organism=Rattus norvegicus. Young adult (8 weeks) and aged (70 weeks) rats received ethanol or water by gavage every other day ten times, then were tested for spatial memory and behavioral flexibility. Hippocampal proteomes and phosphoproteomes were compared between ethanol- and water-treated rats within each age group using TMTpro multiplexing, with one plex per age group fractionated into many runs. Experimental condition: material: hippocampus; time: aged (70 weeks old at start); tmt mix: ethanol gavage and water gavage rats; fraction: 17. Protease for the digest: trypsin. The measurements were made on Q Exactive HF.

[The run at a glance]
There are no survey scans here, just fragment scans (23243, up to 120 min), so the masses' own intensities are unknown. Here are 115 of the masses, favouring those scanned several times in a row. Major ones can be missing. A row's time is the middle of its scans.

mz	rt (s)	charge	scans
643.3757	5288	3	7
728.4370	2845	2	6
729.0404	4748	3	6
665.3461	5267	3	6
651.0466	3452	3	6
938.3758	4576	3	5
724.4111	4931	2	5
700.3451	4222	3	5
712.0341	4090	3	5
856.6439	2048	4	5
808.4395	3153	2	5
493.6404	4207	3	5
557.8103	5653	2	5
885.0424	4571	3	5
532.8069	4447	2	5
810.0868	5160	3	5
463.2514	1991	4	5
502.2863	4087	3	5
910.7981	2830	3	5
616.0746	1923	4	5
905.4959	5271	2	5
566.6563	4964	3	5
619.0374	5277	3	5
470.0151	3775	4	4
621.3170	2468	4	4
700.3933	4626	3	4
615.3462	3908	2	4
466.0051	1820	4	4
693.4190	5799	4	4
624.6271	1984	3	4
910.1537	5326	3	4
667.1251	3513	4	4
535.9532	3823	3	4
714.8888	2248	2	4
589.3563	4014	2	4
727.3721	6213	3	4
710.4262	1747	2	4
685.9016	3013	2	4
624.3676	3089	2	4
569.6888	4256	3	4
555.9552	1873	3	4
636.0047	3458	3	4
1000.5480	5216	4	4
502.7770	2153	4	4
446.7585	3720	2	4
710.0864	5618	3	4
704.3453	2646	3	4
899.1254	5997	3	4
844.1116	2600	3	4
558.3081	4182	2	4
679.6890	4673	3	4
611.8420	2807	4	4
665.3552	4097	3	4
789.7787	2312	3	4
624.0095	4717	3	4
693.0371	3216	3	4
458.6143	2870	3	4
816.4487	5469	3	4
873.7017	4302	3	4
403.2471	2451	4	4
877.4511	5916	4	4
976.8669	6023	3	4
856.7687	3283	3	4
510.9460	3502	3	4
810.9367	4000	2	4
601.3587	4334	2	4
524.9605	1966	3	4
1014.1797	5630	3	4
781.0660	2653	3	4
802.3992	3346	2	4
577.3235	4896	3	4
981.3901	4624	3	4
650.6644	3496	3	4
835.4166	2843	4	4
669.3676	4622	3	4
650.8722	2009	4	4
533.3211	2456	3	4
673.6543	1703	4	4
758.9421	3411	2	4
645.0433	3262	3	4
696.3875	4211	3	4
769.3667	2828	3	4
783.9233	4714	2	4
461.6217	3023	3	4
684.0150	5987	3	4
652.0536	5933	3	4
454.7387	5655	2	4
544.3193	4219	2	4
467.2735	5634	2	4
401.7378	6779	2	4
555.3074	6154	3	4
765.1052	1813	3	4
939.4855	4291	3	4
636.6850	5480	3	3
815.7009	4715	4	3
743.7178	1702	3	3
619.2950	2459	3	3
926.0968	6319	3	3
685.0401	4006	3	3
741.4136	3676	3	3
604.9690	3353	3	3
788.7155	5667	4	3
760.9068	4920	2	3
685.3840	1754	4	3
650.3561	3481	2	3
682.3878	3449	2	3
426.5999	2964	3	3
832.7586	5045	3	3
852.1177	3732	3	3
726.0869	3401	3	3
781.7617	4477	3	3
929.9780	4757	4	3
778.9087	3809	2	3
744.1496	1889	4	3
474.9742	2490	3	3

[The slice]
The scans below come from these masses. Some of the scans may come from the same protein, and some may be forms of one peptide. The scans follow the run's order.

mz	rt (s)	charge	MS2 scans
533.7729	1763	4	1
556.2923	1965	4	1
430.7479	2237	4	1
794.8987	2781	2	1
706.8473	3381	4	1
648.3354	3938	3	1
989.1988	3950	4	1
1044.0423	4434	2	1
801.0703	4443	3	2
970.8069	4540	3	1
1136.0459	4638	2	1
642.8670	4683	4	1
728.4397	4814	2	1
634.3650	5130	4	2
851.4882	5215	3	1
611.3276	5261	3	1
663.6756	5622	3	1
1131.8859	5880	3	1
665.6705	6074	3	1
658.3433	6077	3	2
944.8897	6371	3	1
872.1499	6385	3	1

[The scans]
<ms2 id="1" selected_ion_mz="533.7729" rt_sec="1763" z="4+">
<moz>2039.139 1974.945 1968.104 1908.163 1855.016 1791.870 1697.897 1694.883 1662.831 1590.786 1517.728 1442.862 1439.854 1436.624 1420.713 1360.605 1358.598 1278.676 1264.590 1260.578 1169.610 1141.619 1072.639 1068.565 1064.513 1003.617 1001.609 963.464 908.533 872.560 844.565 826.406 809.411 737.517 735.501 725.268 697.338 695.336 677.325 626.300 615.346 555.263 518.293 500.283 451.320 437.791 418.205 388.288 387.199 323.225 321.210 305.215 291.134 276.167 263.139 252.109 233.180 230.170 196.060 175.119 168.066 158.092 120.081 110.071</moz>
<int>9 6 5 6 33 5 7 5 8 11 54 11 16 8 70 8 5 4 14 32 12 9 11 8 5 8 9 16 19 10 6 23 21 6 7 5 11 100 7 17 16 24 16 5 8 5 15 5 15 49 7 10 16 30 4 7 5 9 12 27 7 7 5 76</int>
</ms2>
Peptide call: no confident match

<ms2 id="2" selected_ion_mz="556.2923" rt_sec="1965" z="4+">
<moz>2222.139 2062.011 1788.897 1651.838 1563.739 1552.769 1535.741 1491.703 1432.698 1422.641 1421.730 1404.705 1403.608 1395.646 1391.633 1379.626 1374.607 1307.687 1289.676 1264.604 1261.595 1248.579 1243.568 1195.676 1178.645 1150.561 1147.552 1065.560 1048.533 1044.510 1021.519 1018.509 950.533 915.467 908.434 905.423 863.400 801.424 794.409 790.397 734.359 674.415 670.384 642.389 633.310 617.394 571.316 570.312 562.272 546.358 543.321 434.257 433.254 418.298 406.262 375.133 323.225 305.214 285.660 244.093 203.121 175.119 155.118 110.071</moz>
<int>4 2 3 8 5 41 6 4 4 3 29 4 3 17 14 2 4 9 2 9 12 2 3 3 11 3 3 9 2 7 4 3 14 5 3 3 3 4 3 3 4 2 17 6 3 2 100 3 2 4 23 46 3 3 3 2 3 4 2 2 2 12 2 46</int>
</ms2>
Peptide call: [TMTpro]-EHVMNEIDNNK[TMTpro]DR
Confidence: confident
From: Nucleobindin-2 (Nucb2, Q9JI85)
Explained peaks: 110.07 H immonium, 175.12 y1, 244.09 int(NE), 305.21 cleaved tag, 375.13 int(MNE), 406.26 a1, 434.26 b1, 543.32 a2, 571.32 b2, 642.39 a3, 670.38 b3, 801.42 b4, 915.47 b5, 950.53 y5, 1044.51 b6, 1048.53 y6-NH3, 1065.56 y6, 1178.65 y7, 1289.68 y8-H2O, 1307.69 y8, 1404.71 y9-NH3, 1421.73 y9, 1535.74 y10-NH3, 1552.77 y10, 1651.84 y11, 1788.90 y12, 2222.14 prec

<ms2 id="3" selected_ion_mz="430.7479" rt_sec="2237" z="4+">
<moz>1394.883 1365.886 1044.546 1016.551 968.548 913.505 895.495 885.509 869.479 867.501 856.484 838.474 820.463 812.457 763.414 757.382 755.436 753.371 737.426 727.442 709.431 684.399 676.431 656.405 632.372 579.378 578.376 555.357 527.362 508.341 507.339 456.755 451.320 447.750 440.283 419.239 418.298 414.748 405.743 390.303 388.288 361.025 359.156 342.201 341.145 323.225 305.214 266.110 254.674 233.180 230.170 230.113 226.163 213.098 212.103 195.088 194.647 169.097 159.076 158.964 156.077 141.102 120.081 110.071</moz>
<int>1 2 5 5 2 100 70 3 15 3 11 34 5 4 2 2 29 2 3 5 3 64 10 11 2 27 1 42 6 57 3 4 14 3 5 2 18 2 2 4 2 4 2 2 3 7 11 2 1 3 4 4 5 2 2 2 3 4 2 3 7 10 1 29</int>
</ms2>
Peptide call: [TMTpro]-IHEATGMPAGK[TMTpro]
Confidence: confident
From: Splicing factor 3A subunit 1 (Sf3a1, D3ZQM0)
Explained peaks: 110.07 H immonium, 141.10 int(PA-CO), 159.08 int(TG), 169.10 int(PA), 212.10 int(ATG-H2O), 226.16 y1 2+, 230.11 int(ATG), 254.67 y2 2+, 305.21 cleaved tag, 359.16 int(EATG), 390.30 a1, 418.30 b1, 451.32 y1, 508.34 y2, 527.36 a2, 555.36 b2, 579.38 y3, 656.41 a3, 676.43 y4, 684.40 b3, 727.44 a4, 737.43 b4-H2O, 755.44 b4, 838.47 b5-H2O, 856.48 b5, 885.51 a6, 895.50 b6-H2O, 913.51 b6, 1016.55 a7, 1044.55 b7

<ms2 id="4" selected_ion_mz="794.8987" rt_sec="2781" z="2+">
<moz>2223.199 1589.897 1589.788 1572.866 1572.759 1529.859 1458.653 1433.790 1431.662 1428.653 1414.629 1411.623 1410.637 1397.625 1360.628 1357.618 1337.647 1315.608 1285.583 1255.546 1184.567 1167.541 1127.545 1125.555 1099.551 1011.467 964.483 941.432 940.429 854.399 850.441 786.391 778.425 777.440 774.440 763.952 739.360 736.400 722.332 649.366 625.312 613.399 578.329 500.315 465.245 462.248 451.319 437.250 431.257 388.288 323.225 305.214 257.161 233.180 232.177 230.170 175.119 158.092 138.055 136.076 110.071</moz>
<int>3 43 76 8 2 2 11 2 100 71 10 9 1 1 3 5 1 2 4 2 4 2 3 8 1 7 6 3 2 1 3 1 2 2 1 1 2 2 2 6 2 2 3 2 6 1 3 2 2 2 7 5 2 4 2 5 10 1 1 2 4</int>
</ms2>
Peptide call: [TMTpro]-C[Carbamidomethyl]LASNNYGMVR
Confidence: fairly confident
From: Contactin-1 (Cntn1, Q63198)
Explained peaks: 136.08 Y immonium, 158.09 y1-NH3, 175.12 y1, 257.16 y2-NH3, 305.21 cleaved tag, 437.25 a1, 462.25 y4, 465.25 b1, 578.33 b2, 625.31 y5, 649.37 b3, 722.33 y6-NH3, 736.40 b4, 739.36 y6, 786.39 prec-NH3 2+, 850.44 b5, 940.43 y8, 964.48 b6, 1011.47 y9, 1099.55 a7, 1127.55 b7, 1167.54 b8-NH3, 1184.57 b8, 1315.61 b9

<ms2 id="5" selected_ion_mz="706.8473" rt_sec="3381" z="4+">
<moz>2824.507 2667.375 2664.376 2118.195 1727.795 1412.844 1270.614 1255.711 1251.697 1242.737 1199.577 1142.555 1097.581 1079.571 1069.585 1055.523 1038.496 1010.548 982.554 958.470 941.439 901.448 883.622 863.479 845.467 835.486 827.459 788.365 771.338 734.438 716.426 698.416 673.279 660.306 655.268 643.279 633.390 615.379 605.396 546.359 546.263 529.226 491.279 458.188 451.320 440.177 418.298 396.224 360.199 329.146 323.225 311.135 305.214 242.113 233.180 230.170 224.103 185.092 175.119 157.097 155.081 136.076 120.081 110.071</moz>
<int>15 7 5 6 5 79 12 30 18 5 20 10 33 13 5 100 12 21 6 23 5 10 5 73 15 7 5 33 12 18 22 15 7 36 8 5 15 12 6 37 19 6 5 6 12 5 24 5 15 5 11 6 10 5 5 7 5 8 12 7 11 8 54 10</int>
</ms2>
Peptide call: [TMTpro]-LQSTEFSPSGSEAGSPGLQNGEGQR
Confidence: confident
From: Dematin actin binding protein (Dmtn, A0A8I6AT61)
Explained peaks: 120.08 F immonium, 155.08 int(PG), 157.10 int(SP-CO), 175.12 y1, 185.09 int(SP), 224.10 int(PSG-H2O), 242.11 int(PSG), 305.21 cleaved tag, 329.15 int(SPSG), 360.20 y3, 396.22 int(PGLQ), 418.30 b1, 458.19 int(PSGSE), 529.23 int(PSGSEA), 546.26 y5, 546.36 b2, 605.40 a3, 615.38 b3-H2O, 633.39 b3, 643.28 y6-NH3, 660.31 y6, 716.43 b4-H2O, 734.44 b4, 771.34 y7-NH3, 788.37 y7, 835.49 a5, 845.47 b5-H2O, 863.48 b5, 901.45 y8, 941.44 y9-NH3, 958.47 y9, 982.55 a6, 1010.55 b6, 1038.50 y10-NH3, 1055.52 y10, 1069.59 a7, 1079.57 b7-H2O, 1097.58 b7, 1142.56 y11, 1199.58 y12, 1270.61 y13, 1727.80 y18

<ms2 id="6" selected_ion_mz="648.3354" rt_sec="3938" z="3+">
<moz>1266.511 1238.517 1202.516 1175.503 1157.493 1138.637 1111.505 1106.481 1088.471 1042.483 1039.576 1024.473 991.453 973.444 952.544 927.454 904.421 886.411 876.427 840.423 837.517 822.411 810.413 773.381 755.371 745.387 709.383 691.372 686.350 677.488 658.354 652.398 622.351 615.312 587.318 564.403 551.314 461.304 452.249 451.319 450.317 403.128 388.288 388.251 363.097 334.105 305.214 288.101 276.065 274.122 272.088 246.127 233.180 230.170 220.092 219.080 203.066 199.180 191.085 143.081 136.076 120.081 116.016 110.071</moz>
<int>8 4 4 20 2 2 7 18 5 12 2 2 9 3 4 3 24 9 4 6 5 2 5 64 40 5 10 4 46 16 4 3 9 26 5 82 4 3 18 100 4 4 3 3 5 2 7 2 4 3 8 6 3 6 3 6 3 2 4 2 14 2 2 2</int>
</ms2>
Peptide call: [TMTpro]-M[Oxidation]YASMSDC[Carbamidomethyl]LIK[TMTpro]
Confidence: confident
From: Mitochondrial glutamate carrier 1 (Slc25a22, A0A0G2K5L2)
Explained peaks: 136.08 Y immonium, 191.09 int(SM-CO), 203.07 int(SD), 219.08 int(SM), 246.13 int(C[Carbamidomethyl]L-CO), 274.12 int(C[Carbamidomethyl]L), 276.07 int(DC[Carbamidomethyl]), 305.21 cleaved tag, 334.11 int(MSD), 363.10 int(SDC[Carbamidomethyl]), 451.32 y1, 452.25 b1, 551.31 b2-CH4SO, 564.40 y2, 587.32 a2, 615.31 b2, 622.35 b3-CH4SO, 658.35 a3, 677.49 y3, 686.35 b3, 709.38 b4-CH4SO, 745.39 a4, 755.37 b4-H2O, 773.38 b4, 837.52 y4, 840.42 b5-CH4SO, 876.43 a5, 886.41 b5-H2O, 904.42 b5, 927.45 b6-CH4SO, 952.54 y5, 973.44 b6-H2O, 991.45 b6, 1039.58 y6, 1042.48 b7-CH4SO, 1088.47 b7-H2O, 1106.48 b7, 1202.52 b8-CH4SO, 1238.52 a8, 1266.51 b8

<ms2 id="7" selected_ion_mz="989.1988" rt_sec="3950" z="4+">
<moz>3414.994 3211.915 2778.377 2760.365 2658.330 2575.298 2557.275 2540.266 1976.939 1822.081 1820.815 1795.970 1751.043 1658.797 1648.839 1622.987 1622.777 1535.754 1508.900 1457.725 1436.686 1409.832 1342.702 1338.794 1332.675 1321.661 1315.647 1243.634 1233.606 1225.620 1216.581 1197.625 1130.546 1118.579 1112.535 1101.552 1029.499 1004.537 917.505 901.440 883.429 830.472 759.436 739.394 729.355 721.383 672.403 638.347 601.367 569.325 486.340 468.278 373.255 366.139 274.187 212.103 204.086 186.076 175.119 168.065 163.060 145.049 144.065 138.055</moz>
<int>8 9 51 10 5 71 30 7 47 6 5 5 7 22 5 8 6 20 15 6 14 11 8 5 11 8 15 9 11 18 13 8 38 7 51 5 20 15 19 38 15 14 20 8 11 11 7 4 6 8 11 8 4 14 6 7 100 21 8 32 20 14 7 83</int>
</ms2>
Peptide call: [TMTpro]-YTC[Carbamidomethyl]TAQTIVDN[Glycan:HexNAc2Hex6]SSASADLVVR
Confidence: fairly confident
From: Contactin-1 (Cntn1, Q63198)
Explained peaks: 138.06 oxonium HexNAc fragment, 144.07 oxonium HexNAc fragment, 168.07 oxonium HexNAc-2H2O, 175.12 y1, 186.08 oxonium HexNAc-H2O, 204.09 oxonium HexNAc, 274.19 y2, 366.14 oxonium HexHexNAc, 373.26 y3, 468.28 b1, 486.34 y4, 569.33 b2, 601.37 y5, 672.40 y6, 729.36 b3, 759.44 y7, 830.47 y8, 883.43 b5-H2O, 901.44 b5, 917.51 y9, 1004.54 y10, 1029.50 b6, 1101.55 y11-NH3, 1112.54 b7-H2O, 1118.58 y11, 1130.55 b7, 1216.58 y12-NH3, 1225.62 b8-H2O, 1233.61 y12, 1243.63 b8, 1315.65 y13-NH3, 1332.68 y13, 1342.70 b9, 1457.73 b10, 1658.80 b12, 2575.30 Y0, 2778.38 Y1

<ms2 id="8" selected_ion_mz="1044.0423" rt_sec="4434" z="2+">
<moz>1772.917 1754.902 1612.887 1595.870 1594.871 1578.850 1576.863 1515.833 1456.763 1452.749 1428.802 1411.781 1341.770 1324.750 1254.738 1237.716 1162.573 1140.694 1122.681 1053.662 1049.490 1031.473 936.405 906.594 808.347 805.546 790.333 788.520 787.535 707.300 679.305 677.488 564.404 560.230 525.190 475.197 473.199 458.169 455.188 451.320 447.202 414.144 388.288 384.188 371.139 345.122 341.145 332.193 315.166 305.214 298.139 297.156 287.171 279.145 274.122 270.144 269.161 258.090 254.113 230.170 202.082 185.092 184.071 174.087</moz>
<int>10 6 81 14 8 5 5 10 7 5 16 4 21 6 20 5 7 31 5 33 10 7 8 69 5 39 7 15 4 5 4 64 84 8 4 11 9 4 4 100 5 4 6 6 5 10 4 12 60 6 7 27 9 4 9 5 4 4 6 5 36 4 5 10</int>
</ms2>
Peptide call: NSLC[Carbamidomethyl]PSSSNSFTQLLK[TMTpro]
Confidence: confident
From: CD81 antigen (Cd81, Q62745)
Explained peaks: 174.09 a2, 184.07 b2-H2O, 185.09 int(PS), 202.08 b2, 258.09 int(C[Carbamidomethyl]P), 274.12 int(LC[Carbamidomethyl]), 287.17 a3, 297.16 b3-H2O, 298.14 b3-NH3, 305.21 cleaved tag, 315.17 b3, 345.12 int(C[Carbamidomethyl]PS), 447.20 a4, 451.32 y1, 458.17 b4-NH3, 473.20 int(PSSSN), 475.20 b4, 560.23 int(PSSSNS), 564.40 y2, 677.49 y3, 787.54 y4-H2O, 788.52 y4-NH3, 805.55 y4, 906.59 y5, 1053.66 y6, 1122.68 y7-H2O, 1140.69 y7, 1237.72 y8-NH3, 1254.74 y8, 1324.75 y9-NH3, 1341.77 y9, 1411.78 y10-NH3, 1428.80 y10, 1515.83 y11, 1594.87 y12-H2O, 1595.87 y12-NH3, 1612.89 y12, 1754.90 y13-H2O, 1772.92 y13

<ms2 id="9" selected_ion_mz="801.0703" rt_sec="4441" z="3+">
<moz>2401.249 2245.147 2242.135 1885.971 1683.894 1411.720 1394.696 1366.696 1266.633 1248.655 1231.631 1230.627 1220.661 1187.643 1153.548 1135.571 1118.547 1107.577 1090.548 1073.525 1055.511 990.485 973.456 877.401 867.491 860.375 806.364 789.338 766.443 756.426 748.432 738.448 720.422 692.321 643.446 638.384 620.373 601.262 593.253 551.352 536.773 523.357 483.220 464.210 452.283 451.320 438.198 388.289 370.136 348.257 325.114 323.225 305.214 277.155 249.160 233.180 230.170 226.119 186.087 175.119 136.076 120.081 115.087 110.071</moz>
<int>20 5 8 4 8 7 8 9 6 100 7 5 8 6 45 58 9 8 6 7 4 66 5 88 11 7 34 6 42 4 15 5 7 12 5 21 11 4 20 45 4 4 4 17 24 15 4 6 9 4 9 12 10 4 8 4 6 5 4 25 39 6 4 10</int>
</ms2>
Peptide call: [TMTpro]-FVSQTN[Ammonia-loss]GNLYIANVESSDR
Confidence: tentative
Other possibilities: [TMTpro]-FVSQTNGN[Ammonia-loss]LYIANVESSDR - doubtful
From: Contactin-1 (Cntn1, Q63198), if the peptide is right
Explained peaks (best match): 120.08 F immonium, 136.08 Y immonium, 175.12 y1, 186.09 int(AN), 249.16 int(LY-CO), 277.16 int(LY), 305.21 cleaved tag, 370.14 int(TN[Ammonia-loss]GN), 452.28 b1, 464.21 y4, 523.36 a2, 551.35 b2, 593.25 y5, 620.37 b3-H2O, 638.38 b3, 692.32 y6, 738.45 a4, 748.43 b4-H2O, 766.44 b4, 789.34 y7-NH3, 806.36 y7, 860.38 y8-NH3, 867.49 b5, 877.40 y8, 973.46 y9-NH3, 990.49 y9, 1107.58 a8, 1118.55 b8-NH3, 1135.57 b8, 1153.55 y10, 1220.66 a9, 1231.63 b9-NH3, 1248.66 b9, 1266.63 y11, 1394.70 b10-NH3, 1411.72 b10

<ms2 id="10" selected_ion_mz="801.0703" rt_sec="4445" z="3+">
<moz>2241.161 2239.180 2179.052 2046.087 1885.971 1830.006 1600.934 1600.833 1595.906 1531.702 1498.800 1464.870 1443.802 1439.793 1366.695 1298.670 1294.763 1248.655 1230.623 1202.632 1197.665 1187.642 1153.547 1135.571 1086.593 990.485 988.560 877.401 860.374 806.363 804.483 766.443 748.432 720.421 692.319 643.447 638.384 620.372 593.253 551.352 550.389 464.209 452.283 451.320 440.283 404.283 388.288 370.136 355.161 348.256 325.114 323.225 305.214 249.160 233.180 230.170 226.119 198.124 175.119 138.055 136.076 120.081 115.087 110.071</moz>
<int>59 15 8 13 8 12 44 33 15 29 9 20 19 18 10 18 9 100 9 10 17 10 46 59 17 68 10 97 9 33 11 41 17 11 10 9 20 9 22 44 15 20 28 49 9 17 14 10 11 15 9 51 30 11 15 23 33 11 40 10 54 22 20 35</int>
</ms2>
Peptide call: [TMTpro]-FVSQTN[Ammonia-loss]GNLYIANVESSDR
Confidence: doubtful
Other possibilities: [TMTpro]-FVSQTNGN[Ammonia-loss]LYIANVESSDR - doubtful
From: Contactin-1 (Cntn1, Q63198), if the peptide is right
Explained peaks (best match): 120.08 F immonium, 136.08 Y immonium, 175.12 y1, 305.21 cleaved tag, 370.14 int(TN[Ammonia-loss]GN), 452.28 b1, 464.21 y4, 551.35 b2, 593.25 y5, 620.37 b3-H2O, 638.38 b3, 692.32 y6, 748.43 b4-H2O, 766.44 b4, 806.36 y7, 860.37 y8-NH3, 877.40 y8, 990.49 y9, 1135.57 b8, 1153.55 y10, 1248.66 b9

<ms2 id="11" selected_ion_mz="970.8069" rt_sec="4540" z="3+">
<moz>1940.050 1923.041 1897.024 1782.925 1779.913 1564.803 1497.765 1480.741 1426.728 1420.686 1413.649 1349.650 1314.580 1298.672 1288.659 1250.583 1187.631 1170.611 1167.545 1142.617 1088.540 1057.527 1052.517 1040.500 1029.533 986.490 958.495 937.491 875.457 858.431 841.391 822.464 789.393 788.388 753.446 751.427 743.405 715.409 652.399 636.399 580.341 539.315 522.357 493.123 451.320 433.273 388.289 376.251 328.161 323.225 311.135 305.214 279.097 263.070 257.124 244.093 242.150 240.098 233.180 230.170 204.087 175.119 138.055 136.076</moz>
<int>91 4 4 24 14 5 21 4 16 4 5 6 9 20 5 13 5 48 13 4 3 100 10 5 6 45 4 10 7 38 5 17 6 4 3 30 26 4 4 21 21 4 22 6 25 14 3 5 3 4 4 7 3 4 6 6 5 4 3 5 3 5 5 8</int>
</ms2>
Peptide call: [TMTpro]-QFYDQALQQAVM[Oxidation]DDDAN[Deamidated]NAK[TMTpro]
Confidence: confident
From: CD81 antigen (Cd81, Q62745)
Explained peaks: 136.08 Y immonium, 242.15 int(LQ), 244.09 int(DQ), 257.12 int(QQ), 263.07 int(M[Oxidation]D), 279.10 int(YD), 305.21 cleaved tag, 328.16 int(QQA), 433.27 b1, 451.32 y1, 493.12 int(M[Oxidation]DDD), 522.36 y2, 580.34 b2, 636.40 y3, 715.41 a3, 743.41 b3, 751.43 y4, 822.46 y5, 858.43 b4, 937.49 y6, 958.50 a5, 986.49 b5, 1029.53 a6, 1040.50 b6-NH3, 1052.52 y7, 1057.53 b6, 1142.62 a7, 1167.55 y8, 1170.61 b7, 1250.58 y9-CH4SO, 1298.67 b8, 1314.58 y9, 1349.65 y10-CH4SO, 1413.65 y10, 1420.69 y11-CH4SO, 1426.73 b9, 1480.74 b10-NH3, 1497.77 b10

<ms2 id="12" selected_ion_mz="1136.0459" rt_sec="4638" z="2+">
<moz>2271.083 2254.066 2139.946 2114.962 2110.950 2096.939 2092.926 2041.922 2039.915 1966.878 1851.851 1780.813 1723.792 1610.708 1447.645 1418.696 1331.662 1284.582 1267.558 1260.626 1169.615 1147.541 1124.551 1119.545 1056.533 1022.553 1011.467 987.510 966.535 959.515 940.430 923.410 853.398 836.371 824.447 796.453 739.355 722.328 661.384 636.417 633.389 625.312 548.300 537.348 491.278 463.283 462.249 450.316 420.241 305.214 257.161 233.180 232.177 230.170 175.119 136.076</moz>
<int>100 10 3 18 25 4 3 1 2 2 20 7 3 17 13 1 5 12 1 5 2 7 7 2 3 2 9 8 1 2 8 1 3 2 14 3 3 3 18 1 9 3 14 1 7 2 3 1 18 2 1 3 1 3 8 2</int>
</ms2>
Relative to scan 4, the neutral mass is about 682.29 Da heavier. Shared peaks include that scan's y1, y4, y5, y6, y8 and y9. Moved by the same mass: scan 4's b1 to 1147.54 (b7 here), b2 to 1260.63 (b8 here), b3 to 1331.66 (b9 here), b4 to 1418.70 (b10 here).
Peptide call: [TMTpro]-DAGIYYC[Carbamidomethyl]LASNNYGMVR
Confidence: confident
From: Contactin-1 (Cntn1, Q63198)
Explained peaks: 136.08 Y immonium, 175.12 y1, 257.16 y2-NH3, 305.21 cleaved tag, 420.24 b1, 462.25 y4, 463.28 a2, 491.28 b2, 548.30 b3, 625.31 y5, 633.39 a4, 661.38 b4, 722.33 y6-NH3, 739.36 y6, 796.45 a5, 824.45 b5, 836.37 y7-NH3, 853.40 y7, 923.41 y8-NH3, 940.43 y8, 959.52 a6, 987.51 b6, 1011.47 y9, 1119.55 a7, 1124.55 y10, 1147.54 b7, 1260.63 b8, 1267.56 y11-NH3, 1284.58 y11, 1331.66 b9, 1418.70 b10, 1447.65 y12, 1610.71 y13, 1723.79 y14, 1780.81 y15, 1851.85 y16, 2271.08 prec

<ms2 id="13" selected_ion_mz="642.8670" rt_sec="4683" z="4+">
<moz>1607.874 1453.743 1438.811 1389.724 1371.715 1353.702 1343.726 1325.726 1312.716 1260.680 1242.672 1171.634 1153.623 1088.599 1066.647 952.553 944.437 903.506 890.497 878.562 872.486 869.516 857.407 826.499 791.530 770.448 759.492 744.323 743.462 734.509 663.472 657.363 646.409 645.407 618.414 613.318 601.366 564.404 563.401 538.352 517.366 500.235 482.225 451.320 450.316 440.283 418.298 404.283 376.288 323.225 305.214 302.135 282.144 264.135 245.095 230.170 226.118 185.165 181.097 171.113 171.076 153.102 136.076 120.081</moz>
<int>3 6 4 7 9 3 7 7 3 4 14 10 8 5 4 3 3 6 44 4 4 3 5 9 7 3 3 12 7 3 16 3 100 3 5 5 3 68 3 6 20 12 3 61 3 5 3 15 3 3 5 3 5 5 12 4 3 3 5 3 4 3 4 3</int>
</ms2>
Peptide call: [TMTpro]-VLEPM[Oxidation]PTTAEISTSGAVLK[TMTpro]
Confidence: confident
From: Contactin-1 (Cntn1, Q63198)
Explained peaks: 171.11 int(AV), 245.10 int(PM[Oxidation]), 302.14 int(TAE), 305.21 cleaved tag, 376.29 a1, 404.28 b1, 451.32 y1, 500.24 int(PTTAE), 517.37 b2, 564.40 y2, 613.32 int(PTTAEI), 618.41 a3, 646.41 b3, 663.47 y3, 734.51 y4, 743.46 b4, 791.53 y5, 826.50 b5-CH4SO, 872.49 b5-H2O, 878.56 y6, 890.50 b5, 1066.65 y8, 1088.60 b7, 1171.63 b8-H2O, 1242.67 b9-H2O, 1260.68 b9, 1325.73 b10-CH4SO, 1371.72 b10-H2O, 1389.72 b10, 1438.81 b11-CH4SO

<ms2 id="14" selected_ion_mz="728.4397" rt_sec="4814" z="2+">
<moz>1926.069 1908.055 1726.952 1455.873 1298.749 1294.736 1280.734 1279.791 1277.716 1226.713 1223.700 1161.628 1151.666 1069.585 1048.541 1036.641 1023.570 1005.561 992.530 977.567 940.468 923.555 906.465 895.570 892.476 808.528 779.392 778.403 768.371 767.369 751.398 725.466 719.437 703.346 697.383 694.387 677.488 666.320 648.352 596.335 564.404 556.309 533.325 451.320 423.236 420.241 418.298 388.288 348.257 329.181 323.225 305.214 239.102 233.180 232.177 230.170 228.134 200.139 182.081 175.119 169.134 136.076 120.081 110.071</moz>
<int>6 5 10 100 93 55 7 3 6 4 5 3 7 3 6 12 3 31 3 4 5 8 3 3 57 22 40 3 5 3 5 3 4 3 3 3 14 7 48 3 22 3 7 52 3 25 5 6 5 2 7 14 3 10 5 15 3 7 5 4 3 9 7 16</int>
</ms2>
Peptide call: [TMTpro]-DLDMLIK[TMTpro]
Confidence: confident
From: Nucleobindin-2 (Nucb2, Q9JI85)
Explained peaks: 305.21 cleaved tag, 420.24 b1, 451.32 y1, 533.33 b2, 564.40 y2, 648.35 b3, 677.49 y3, 719.44 prec-H2O 2+, 751.40 a4, 779.39 b4, 808.53 y4, 892.48 b5, 923.56 y5, 977.57 a6, 1005.56 b6, 1036.64 y6, 1455.87 prec

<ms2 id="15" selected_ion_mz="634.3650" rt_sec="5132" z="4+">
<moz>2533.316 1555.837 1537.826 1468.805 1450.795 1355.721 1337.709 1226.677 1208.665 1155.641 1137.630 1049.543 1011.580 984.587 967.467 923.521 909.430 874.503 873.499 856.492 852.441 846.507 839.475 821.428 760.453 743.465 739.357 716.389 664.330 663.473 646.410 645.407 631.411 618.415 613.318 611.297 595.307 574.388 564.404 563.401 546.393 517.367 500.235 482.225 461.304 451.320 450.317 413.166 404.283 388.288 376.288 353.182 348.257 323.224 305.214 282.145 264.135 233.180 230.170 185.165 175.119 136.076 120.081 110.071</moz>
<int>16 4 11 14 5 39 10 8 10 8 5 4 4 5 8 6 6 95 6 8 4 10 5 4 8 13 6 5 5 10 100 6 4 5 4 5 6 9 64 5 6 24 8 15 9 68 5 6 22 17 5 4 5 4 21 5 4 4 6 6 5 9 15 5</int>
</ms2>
Peptide call: [TMTpro]-VLEPMPT[Dehydrated]TAEISTSGAVLK[TMTpro]
Confidence: tentative
Other possibilities: [TMTpro]-VLEPMPTT[Dehydrated]AEISTSGAVLK[TMTpro] - tentative
From: Contactin-1 (Cntn1, Q63198)
Explained peaks (best match): 264.14 int(PT[Dehydrated]T-H2O), 282.15 int(PT[Dehydrated]T), 305.21 cleaved tag, 353.18 int(PT[Dehydrated]TA), 376.29 a1, 404.28 b1, 451.32 y1, 482.23 int(PT[Dehydrated]TAE), 517.37 b2, 546.39 y2-H2O, 564.40 y2, 595.31 int(PT[Dehydrated]TAEI), 618.42 a3, 646.41 b3, 663.47 y3, 743.47 b4, 846.51 a5, 856.49 b5-H2O, 874.50 b5, 1137.63 b8-H2O, 1155.64 b8, 1208.67 b9-H2O, 1226.68 b9, 1337.71 b10-H2O, 1355.72 b10, 1450.80 b11-H2O, 1468.81 b11, 1537.83 b12-H2O, 1555.84 b12

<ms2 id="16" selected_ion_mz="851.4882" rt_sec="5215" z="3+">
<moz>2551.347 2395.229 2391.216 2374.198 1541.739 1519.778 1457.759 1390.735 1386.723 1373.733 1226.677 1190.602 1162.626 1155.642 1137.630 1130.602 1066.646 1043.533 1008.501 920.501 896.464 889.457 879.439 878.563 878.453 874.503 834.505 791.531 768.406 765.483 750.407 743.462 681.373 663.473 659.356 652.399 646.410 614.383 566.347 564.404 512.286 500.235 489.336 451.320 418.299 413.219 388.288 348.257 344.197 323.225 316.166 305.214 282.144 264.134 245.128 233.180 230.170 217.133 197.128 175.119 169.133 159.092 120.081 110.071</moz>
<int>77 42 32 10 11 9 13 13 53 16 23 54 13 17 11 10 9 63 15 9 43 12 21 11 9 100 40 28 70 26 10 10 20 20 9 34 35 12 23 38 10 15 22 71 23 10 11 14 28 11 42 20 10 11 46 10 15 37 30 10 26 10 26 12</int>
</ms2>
Relative to scan 13, this peptide measures about 16.00 Da lighter. Recurring here: scan 13's b3, b4, y1, y2, y3, y5, y6 and y8. Shifted by that mass: that scan's b5 to 874.50, b10 to 1373.73.
Peptide call: [TMTpro]-VLEPMPTTAEISTSGAVLK[TMTpro]
Confidence: confident
From: Contactin-1 (Cntn1, Q63198)
Explained peaks: 305.21 cleaved tag, 451.32 y1, 500.24 int(PTTAE), 564.40 y2, 646.41 b3, 663.47 y3, 743.46 b4, 791.53 y5, 874.50 b5, 878.56 y6, 1066.65 y8, 1155.64 b8-H2O, 1226.68 b9-H2O, 1373.73 b10

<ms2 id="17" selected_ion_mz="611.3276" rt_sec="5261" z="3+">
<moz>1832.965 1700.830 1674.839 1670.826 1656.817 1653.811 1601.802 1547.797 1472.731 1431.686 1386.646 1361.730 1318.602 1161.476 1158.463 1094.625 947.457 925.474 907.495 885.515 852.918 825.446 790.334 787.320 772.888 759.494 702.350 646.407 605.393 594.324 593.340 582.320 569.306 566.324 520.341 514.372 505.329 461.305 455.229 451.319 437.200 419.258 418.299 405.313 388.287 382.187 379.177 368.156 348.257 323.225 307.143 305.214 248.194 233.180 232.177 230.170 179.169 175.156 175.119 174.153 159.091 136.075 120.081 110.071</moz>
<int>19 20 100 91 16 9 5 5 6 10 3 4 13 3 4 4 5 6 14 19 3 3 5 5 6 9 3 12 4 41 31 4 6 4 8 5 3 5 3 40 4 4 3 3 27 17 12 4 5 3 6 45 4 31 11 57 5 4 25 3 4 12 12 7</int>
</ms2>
Peptide call: [TMTpro]-NFMLDANGELLIR with a sodium ion in place of a proton (+21.982 Da) (unlocalised)
Confidence: tentative
From: Contactin-1 (Cntn1, Q63198), if the peptide is right
Explained peaks: 120.08 F immonium, 175.12 y1, 305.21 cleaved tag, 419.26 b1, 514.37 y4, 566.32 b2, 885.52 y8, 947.46 b5, 1318.60 b9, 1431.69 b10

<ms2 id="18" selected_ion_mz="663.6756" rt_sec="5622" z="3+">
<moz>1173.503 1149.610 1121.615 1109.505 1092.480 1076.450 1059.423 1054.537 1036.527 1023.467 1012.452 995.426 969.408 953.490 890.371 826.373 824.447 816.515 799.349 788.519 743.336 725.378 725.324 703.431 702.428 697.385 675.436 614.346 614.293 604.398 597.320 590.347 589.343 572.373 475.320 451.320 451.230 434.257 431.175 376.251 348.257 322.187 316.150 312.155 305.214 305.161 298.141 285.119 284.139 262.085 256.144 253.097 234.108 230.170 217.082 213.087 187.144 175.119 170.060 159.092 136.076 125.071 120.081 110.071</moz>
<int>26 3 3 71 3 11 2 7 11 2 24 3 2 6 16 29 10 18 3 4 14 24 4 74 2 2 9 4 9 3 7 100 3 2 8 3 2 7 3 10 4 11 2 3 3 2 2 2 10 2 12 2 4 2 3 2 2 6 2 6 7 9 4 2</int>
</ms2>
Peptide call: [TMTpro]-AVDLIPWM[Oxidation]EYEFR
Confidence: confident
From: Contactin-1 (Cntn1, Q63198)
Explained peaks: 120.08 F immonium, 136.08 Y immonium, 159.09 W immonium, 175.12 y1, 256.14 int(PW-CO), 284.14 int(PW), 305.16 y2-NH3, 305.21 cleaved tag, 322.19 y2, 348.26 a1, 376.25 b1, 431.18 int(PWM[Oxidation]), 451.23 y3, 475.32 b2, 590.35 b3, 614.29 y4, 675.44 a4, 703.43 b4, 725.32 y5-H2O, 743.34 y5, 788.52 a5, 816.52 b5, 826.37 y6-CH4SO, 890.37 y6, 1012.45 y7-CH4SO, 1059.42 y7-NH3, 1076.45 y7, 1109.51 y8-CH4SO, 1173.50 y8

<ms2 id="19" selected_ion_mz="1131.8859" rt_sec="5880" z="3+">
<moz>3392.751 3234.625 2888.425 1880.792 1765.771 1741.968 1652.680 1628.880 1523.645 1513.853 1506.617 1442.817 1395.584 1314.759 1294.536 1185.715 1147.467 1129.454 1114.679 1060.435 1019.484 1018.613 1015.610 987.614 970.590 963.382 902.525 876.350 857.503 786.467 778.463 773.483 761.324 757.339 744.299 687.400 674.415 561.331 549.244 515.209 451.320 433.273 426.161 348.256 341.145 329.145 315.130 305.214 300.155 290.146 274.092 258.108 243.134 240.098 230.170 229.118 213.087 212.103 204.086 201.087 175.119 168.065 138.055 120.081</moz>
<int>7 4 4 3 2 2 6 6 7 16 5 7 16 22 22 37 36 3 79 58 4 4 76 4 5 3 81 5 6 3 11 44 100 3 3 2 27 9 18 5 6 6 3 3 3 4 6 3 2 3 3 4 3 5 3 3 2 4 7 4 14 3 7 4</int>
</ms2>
Peptide call: [TMTpro]-QQLVELVAEQADLEQTFSPSDPDC[Carbamidomethyl]VDR
Confidence: confident
From: Apoptosis inhibitor 5 (Api5, B1WC49)
Explained peaks: 120.08 F immonium, 175.12 y1, 201.09 int(AE), 213.09 int(DP), 229.12 int(VE), 240.10 int(EQ-H2O), 243.13 int(EL), 258.11 int(EQ), 290.15 y2, 300.16 int(VAE), 305.21 cleaved tag, 315.13 int(QAD), 329.15 int(AEQ), 433.27 b1, 549.24 y4, 561.33 b2, 674.42 b3, 744.30 y6-NH3, 761.32 y6, 773.48 b4, 876.35 y7, 902.53 b5, 963.38 y8, 987.61 a6, 1015.61 b6, 1060.44 y9, 1114.68 b7, 1129.45 y10-H2O, 1147.47 y10, 1185.72 b8, 1294.54 y11, 1314.76 b9, 1395.58 y12, 1442.82 b10, 1506.62 y13-NH3, 1513.85 b11, 1523.65 y13, 1628.88 b12, 1652.68 y14, 1741.97 b13, 1765.77 y15, 1880.79 y16

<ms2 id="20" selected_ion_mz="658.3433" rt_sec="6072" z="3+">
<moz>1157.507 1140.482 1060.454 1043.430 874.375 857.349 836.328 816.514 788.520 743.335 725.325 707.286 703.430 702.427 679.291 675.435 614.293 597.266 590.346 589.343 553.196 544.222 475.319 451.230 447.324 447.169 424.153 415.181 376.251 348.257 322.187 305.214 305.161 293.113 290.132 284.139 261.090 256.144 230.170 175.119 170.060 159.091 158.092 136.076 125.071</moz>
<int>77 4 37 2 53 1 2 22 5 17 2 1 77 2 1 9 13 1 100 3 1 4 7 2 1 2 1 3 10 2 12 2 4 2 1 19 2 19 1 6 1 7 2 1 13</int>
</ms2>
Relative to scan 18, the neutral mass is about 16.00 Da lighter. Recurring here: scan 18's b3, b4, b5, y1, y2, y3, y4 and y5. Shifted by that mass: that scan's y6 to 874.38, y7 to 1060.45, y8 to 1157.51.
Peptide call: [TMTpro]-AVDLIPWMEYEFR
Confidence: confident
From: Contactin-1 (Cntn1, Q63198)
Explained peaks: 136.08 Y immonium, 158.09 y1-NH3, 159.09 W immonium, 175.12 y1, 256.14 int(PW-CO), 261.09 int(ME), 284.14 int(PW), 293.11 int(EY), 305.16 y2-NH3, 305.21 cleaved tag, 322.19 y2, 348.26 a1, 376.25 b1, 415.18 int(PWM), 424.15 int(MEY), 447.17 int(WME), 447.32 a2, 451.23 y3, 475.32 b2, 544.22 int(PWME), 553.20 int(MEYE), 590.35 b3, 597.27 y4-NH3, 614.29 y4, 675.44 a4, 703.43 b4, 707.29 int(PWMEY), 725.33 y5-H2O, 743.34 y5, 788.52 a5, 816.51 b5, 836.33 int(PWMEYE), 857.35 y6-NH3, 874.38 y6, 1043.43 y7-NH3, 1060.45 y7, 1140.48 y8-NH3, 1157.51 y8

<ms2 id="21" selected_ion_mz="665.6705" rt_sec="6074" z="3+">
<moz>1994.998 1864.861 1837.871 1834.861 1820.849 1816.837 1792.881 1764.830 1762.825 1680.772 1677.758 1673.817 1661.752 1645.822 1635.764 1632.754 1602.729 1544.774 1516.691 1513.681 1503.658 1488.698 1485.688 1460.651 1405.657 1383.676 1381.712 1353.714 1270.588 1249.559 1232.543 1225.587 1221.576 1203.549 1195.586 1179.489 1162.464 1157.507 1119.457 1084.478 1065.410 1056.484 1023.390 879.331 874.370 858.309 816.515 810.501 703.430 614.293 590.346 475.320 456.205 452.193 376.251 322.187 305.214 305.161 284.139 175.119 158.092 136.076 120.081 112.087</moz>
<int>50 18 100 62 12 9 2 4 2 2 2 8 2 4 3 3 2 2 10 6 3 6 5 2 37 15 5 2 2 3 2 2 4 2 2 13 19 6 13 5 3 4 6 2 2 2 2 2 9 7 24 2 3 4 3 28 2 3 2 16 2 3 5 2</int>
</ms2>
Peptide call: unknown

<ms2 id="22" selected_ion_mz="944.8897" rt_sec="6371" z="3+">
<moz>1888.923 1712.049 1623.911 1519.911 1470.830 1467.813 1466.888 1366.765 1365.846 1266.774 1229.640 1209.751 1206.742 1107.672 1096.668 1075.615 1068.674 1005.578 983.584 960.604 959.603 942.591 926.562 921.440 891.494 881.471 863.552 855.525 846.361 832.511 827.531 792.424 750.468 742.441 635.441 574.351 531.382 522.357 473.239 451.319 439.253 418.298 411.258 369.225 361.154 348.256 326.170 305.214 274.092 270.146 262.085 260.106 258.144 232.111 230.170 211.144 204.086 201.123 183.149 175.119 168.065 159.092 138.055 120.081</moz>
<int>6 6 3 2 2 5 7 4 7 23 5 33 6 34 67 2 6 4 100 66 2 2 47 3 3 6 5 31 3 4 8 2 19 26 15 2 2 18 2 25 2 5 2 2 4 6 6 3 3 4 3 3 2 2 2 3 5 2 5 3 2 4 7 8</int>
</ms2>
Peptide call: [TMTpro]-LIN[Ammonia-loss]GGIAGLIGVTC[Carbamidomethyl]VFPIDLAK[TMTpro]
Confidence: leaning
From: Mitochondrial glutamate carrier 1 (Slc25a22, A0A0G2K5L2), if the peptide is right
Explained peaks: 120.08 F immonium, 183.15 int(PI-CO), 201.12 int(VT), 211.14 int(PI), 232.11 int(C[Carbamidomethyl]V-CO), 258.14 int(GVT), 260.11 int(C[Carbamidomethyl]V), 262.09 int(TC[Carbamidomethyl]), 305.21 cleaved tag, 326.17 int(PID), 361.15 int(VTC[Carbamidomethyl]), 418.30 b1, 439.25 int(PIDL), 451.32 y1, 473.24 int(FPID), 522.36 y2, 531.38 b2, 635.44 y3, 742.44 b5, 750.47 y4, 827.53 a6, 855.53 b6, 863.55 y5, 926.56 b7, 942.59 y6-H2O, 960.60 y6, 983.58 b8, 1068.67 a9, 1096.67 b9, 1107.67 y7, 1206.74 y8, 1209.75 b10, 1266.77 b11, 1365.85 b12, 1366.77 y9, 1466.89 b13, 1467.81 y10, 1623.91 y12

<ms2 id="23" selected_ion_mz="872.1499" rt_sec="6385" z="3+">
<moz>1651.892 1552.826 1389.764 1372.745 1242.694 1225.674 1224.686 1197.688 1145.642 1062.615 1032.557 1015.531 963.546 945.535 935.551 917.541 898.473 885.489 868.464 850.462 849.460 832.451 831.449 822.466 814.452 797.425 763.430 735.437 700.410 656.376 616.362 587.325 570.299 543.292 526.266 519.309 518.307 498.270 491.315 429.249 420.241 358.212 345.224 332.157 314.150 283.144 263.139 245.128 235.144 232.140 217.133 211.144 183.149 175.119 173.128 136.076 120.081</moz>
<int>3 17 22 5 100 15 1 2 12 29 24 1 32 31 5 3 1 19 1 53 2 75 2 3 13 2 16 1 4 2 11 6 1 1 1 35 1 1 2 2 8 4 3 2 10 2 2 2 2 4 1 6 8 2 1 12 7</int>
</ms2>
Peptide call: [TMTpro]-DVPFSIVYFPLFANLNQLGR
Confidence: confident
From: Mitochondrial glutamate carrier 1 (Slc25a22, A0A0G2K5L2)
Explained peaks: 120.08 F immonium, 136.08 Y immonium, 175.12 y1, 183.15 int(PL-CO), 211.14 int(PL), 217.13 int(PF-CO), 232.14 y2, 235.14 int(VY-CO), 245.13 int(PF), 263.14 int(VY), 314.15 int(PFS-H2O), 332.16 int(PFS), 345.22 y3, 358.21 int(FPL), 420.24 b1, 429.25 int(PLFA), 491.32 a2, 519.31 b2, 543.29 int(PLFAN), 570.30 y5-NH3, 587.33 y5, 616.36 b3, 656.38 int(PLFANL), 700.41 y6, 735.44 a4, 763.43 b4, 797.43 y7-NH3, 814.45 y7, 822.47 a5, 832.45 b5-H2O, 850.46 b5, 868.46 y8-NH3, 885.49 y8, 935.55 a6, 945.54 b6-H2O, 963.55 b6, 1015.53 y9-NH3, 1032.56 y9, 1062.62 b7, 1145.64 y10, 1197.69 a8, 1225.67 b8, 1242.69 y11, 1372.75 b9, 1389.76 y12, 1552.83 y13, 1651.89 y14

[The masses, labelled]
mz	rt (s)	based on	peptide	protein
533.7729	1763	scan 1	no label	-
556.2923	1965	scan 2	[TMTpro]-EHVMNEIDNNK[TMTpro]DR	Nucb2
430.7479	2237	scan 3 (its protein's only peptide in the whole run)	[TMTpro]-IHEATGMPAGK[TMTpro]	Sf3a1 (rests on one peptide)
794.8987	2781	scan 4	[TMTpro]-C[Carbamidomethyl]LASNNYGMVR	Cntn1
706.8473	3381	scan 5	[TMTpro]-LQSTEFSPSGSEAGSPGLQNGEGQR	Dmtn
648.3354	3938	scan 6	[TMTpro]-M[Oxidation]YASMSDC[Carbamidomethyl]LIK[TMTpro]	Slc25a22
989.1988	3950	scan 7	[TMTpro]-YTC[Carbamidomethyl]TAQTIVDN[Glycan:HexNAc2Hex6]SSASADLVVR	Cntn1
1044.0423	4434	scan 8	NSLC[Carbamidomethyl]PSSSNSFTQLLK[TMTpro]	Cd81
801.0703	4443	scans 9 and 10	[TMTpro]-FVSQTN[Ammonia-loss]GNLYIANVESSDR (only a guess)	Cntn1, if the peptide is right
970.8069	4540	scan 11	[TMTpro]-QFYDQALQQAVM[Oxidation]DDDAN[Deamidated]NAK[TMTpro]	Cd81
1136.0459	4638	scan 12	[TMTpro]-DAGIYYC[Carbamidomethyl]LASNNYGMVR	Cntn1
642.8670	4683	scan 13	[TMTpro]-VLEPM[Oxidation]PTTAEISTSGAVLK[TMTpro]	Cntn1
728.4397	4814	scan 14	[TMTpro]-DLDMLIK[TMTpro]	Nucb2
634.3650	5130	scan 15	[TMTpro]-VLEPMPT[Dehydrated]TAEISTSGAVLK[TMTpro] (site uncertain)	Cntn1
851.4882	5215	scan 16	[TMTpro]-VLEPMPTTAEISTSGAVLK[TMTpro]	Cntn1
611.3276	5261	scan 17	[TMTpro]-NFMLDANGELLIR + a sodium ion in place of a proton (+21.982 Da) (site open) (only a guess)	Cntn1, if the peptide is right
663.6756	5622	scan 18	[TMTpro]-AVDLIPWM[Oxidation]EYEFR	Cntn1
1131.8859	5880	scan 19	[TMTpro]-QQLVELVAEQADLEQTFSPSDPDC[Carbamidomethyl]VDR	Api5
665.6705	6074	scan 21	no label	-
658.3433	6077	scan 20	[TMTpro]-AVDLIPWMEYEFR	Cntn1
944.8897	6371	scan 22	[TMTpro]-LIN[Ammonia-loss]GGIAGLIGVTC[Carbamidomethyl]VFPIDLAK[TMTpro] (uncertain)	Slc25a22, if the peptide is right
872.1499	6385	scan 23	[TMTpro]-DVPFSIVYFPLFANLNQLGR	Slc25a22

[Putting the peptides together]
- Scans 2 and 14: 2 peptides of Nucleobindin-2 (Nucb2, Q9JI85). These scans cover residues 154-160 and 299-311 of its 420 residues.
- Scans 4, 7, 12, 13, 15, 16, 18 and 20: 5 peptides of Contactin-1 (Cntn1, Q63198). These scans cover residues 108-124, 278-296, 583-603 and 670-682 of its 1021 residues. Scans 9, 10 and 17 may belong here too.
- Scans 6 and 23: 2 peptides of Mitochondrial glutamate carrier 1 (Slc25a22, A0A0G2K5L2). These scans cover residues 45-55 and 197-216 of its 323 residues. Scan 22 may belong here too.
- Scans 8 and 11: 2 peptides of CD81 antigen (Cd81, Q62745). These scans cover residues 125-144 and 172-187 of its 236 residues.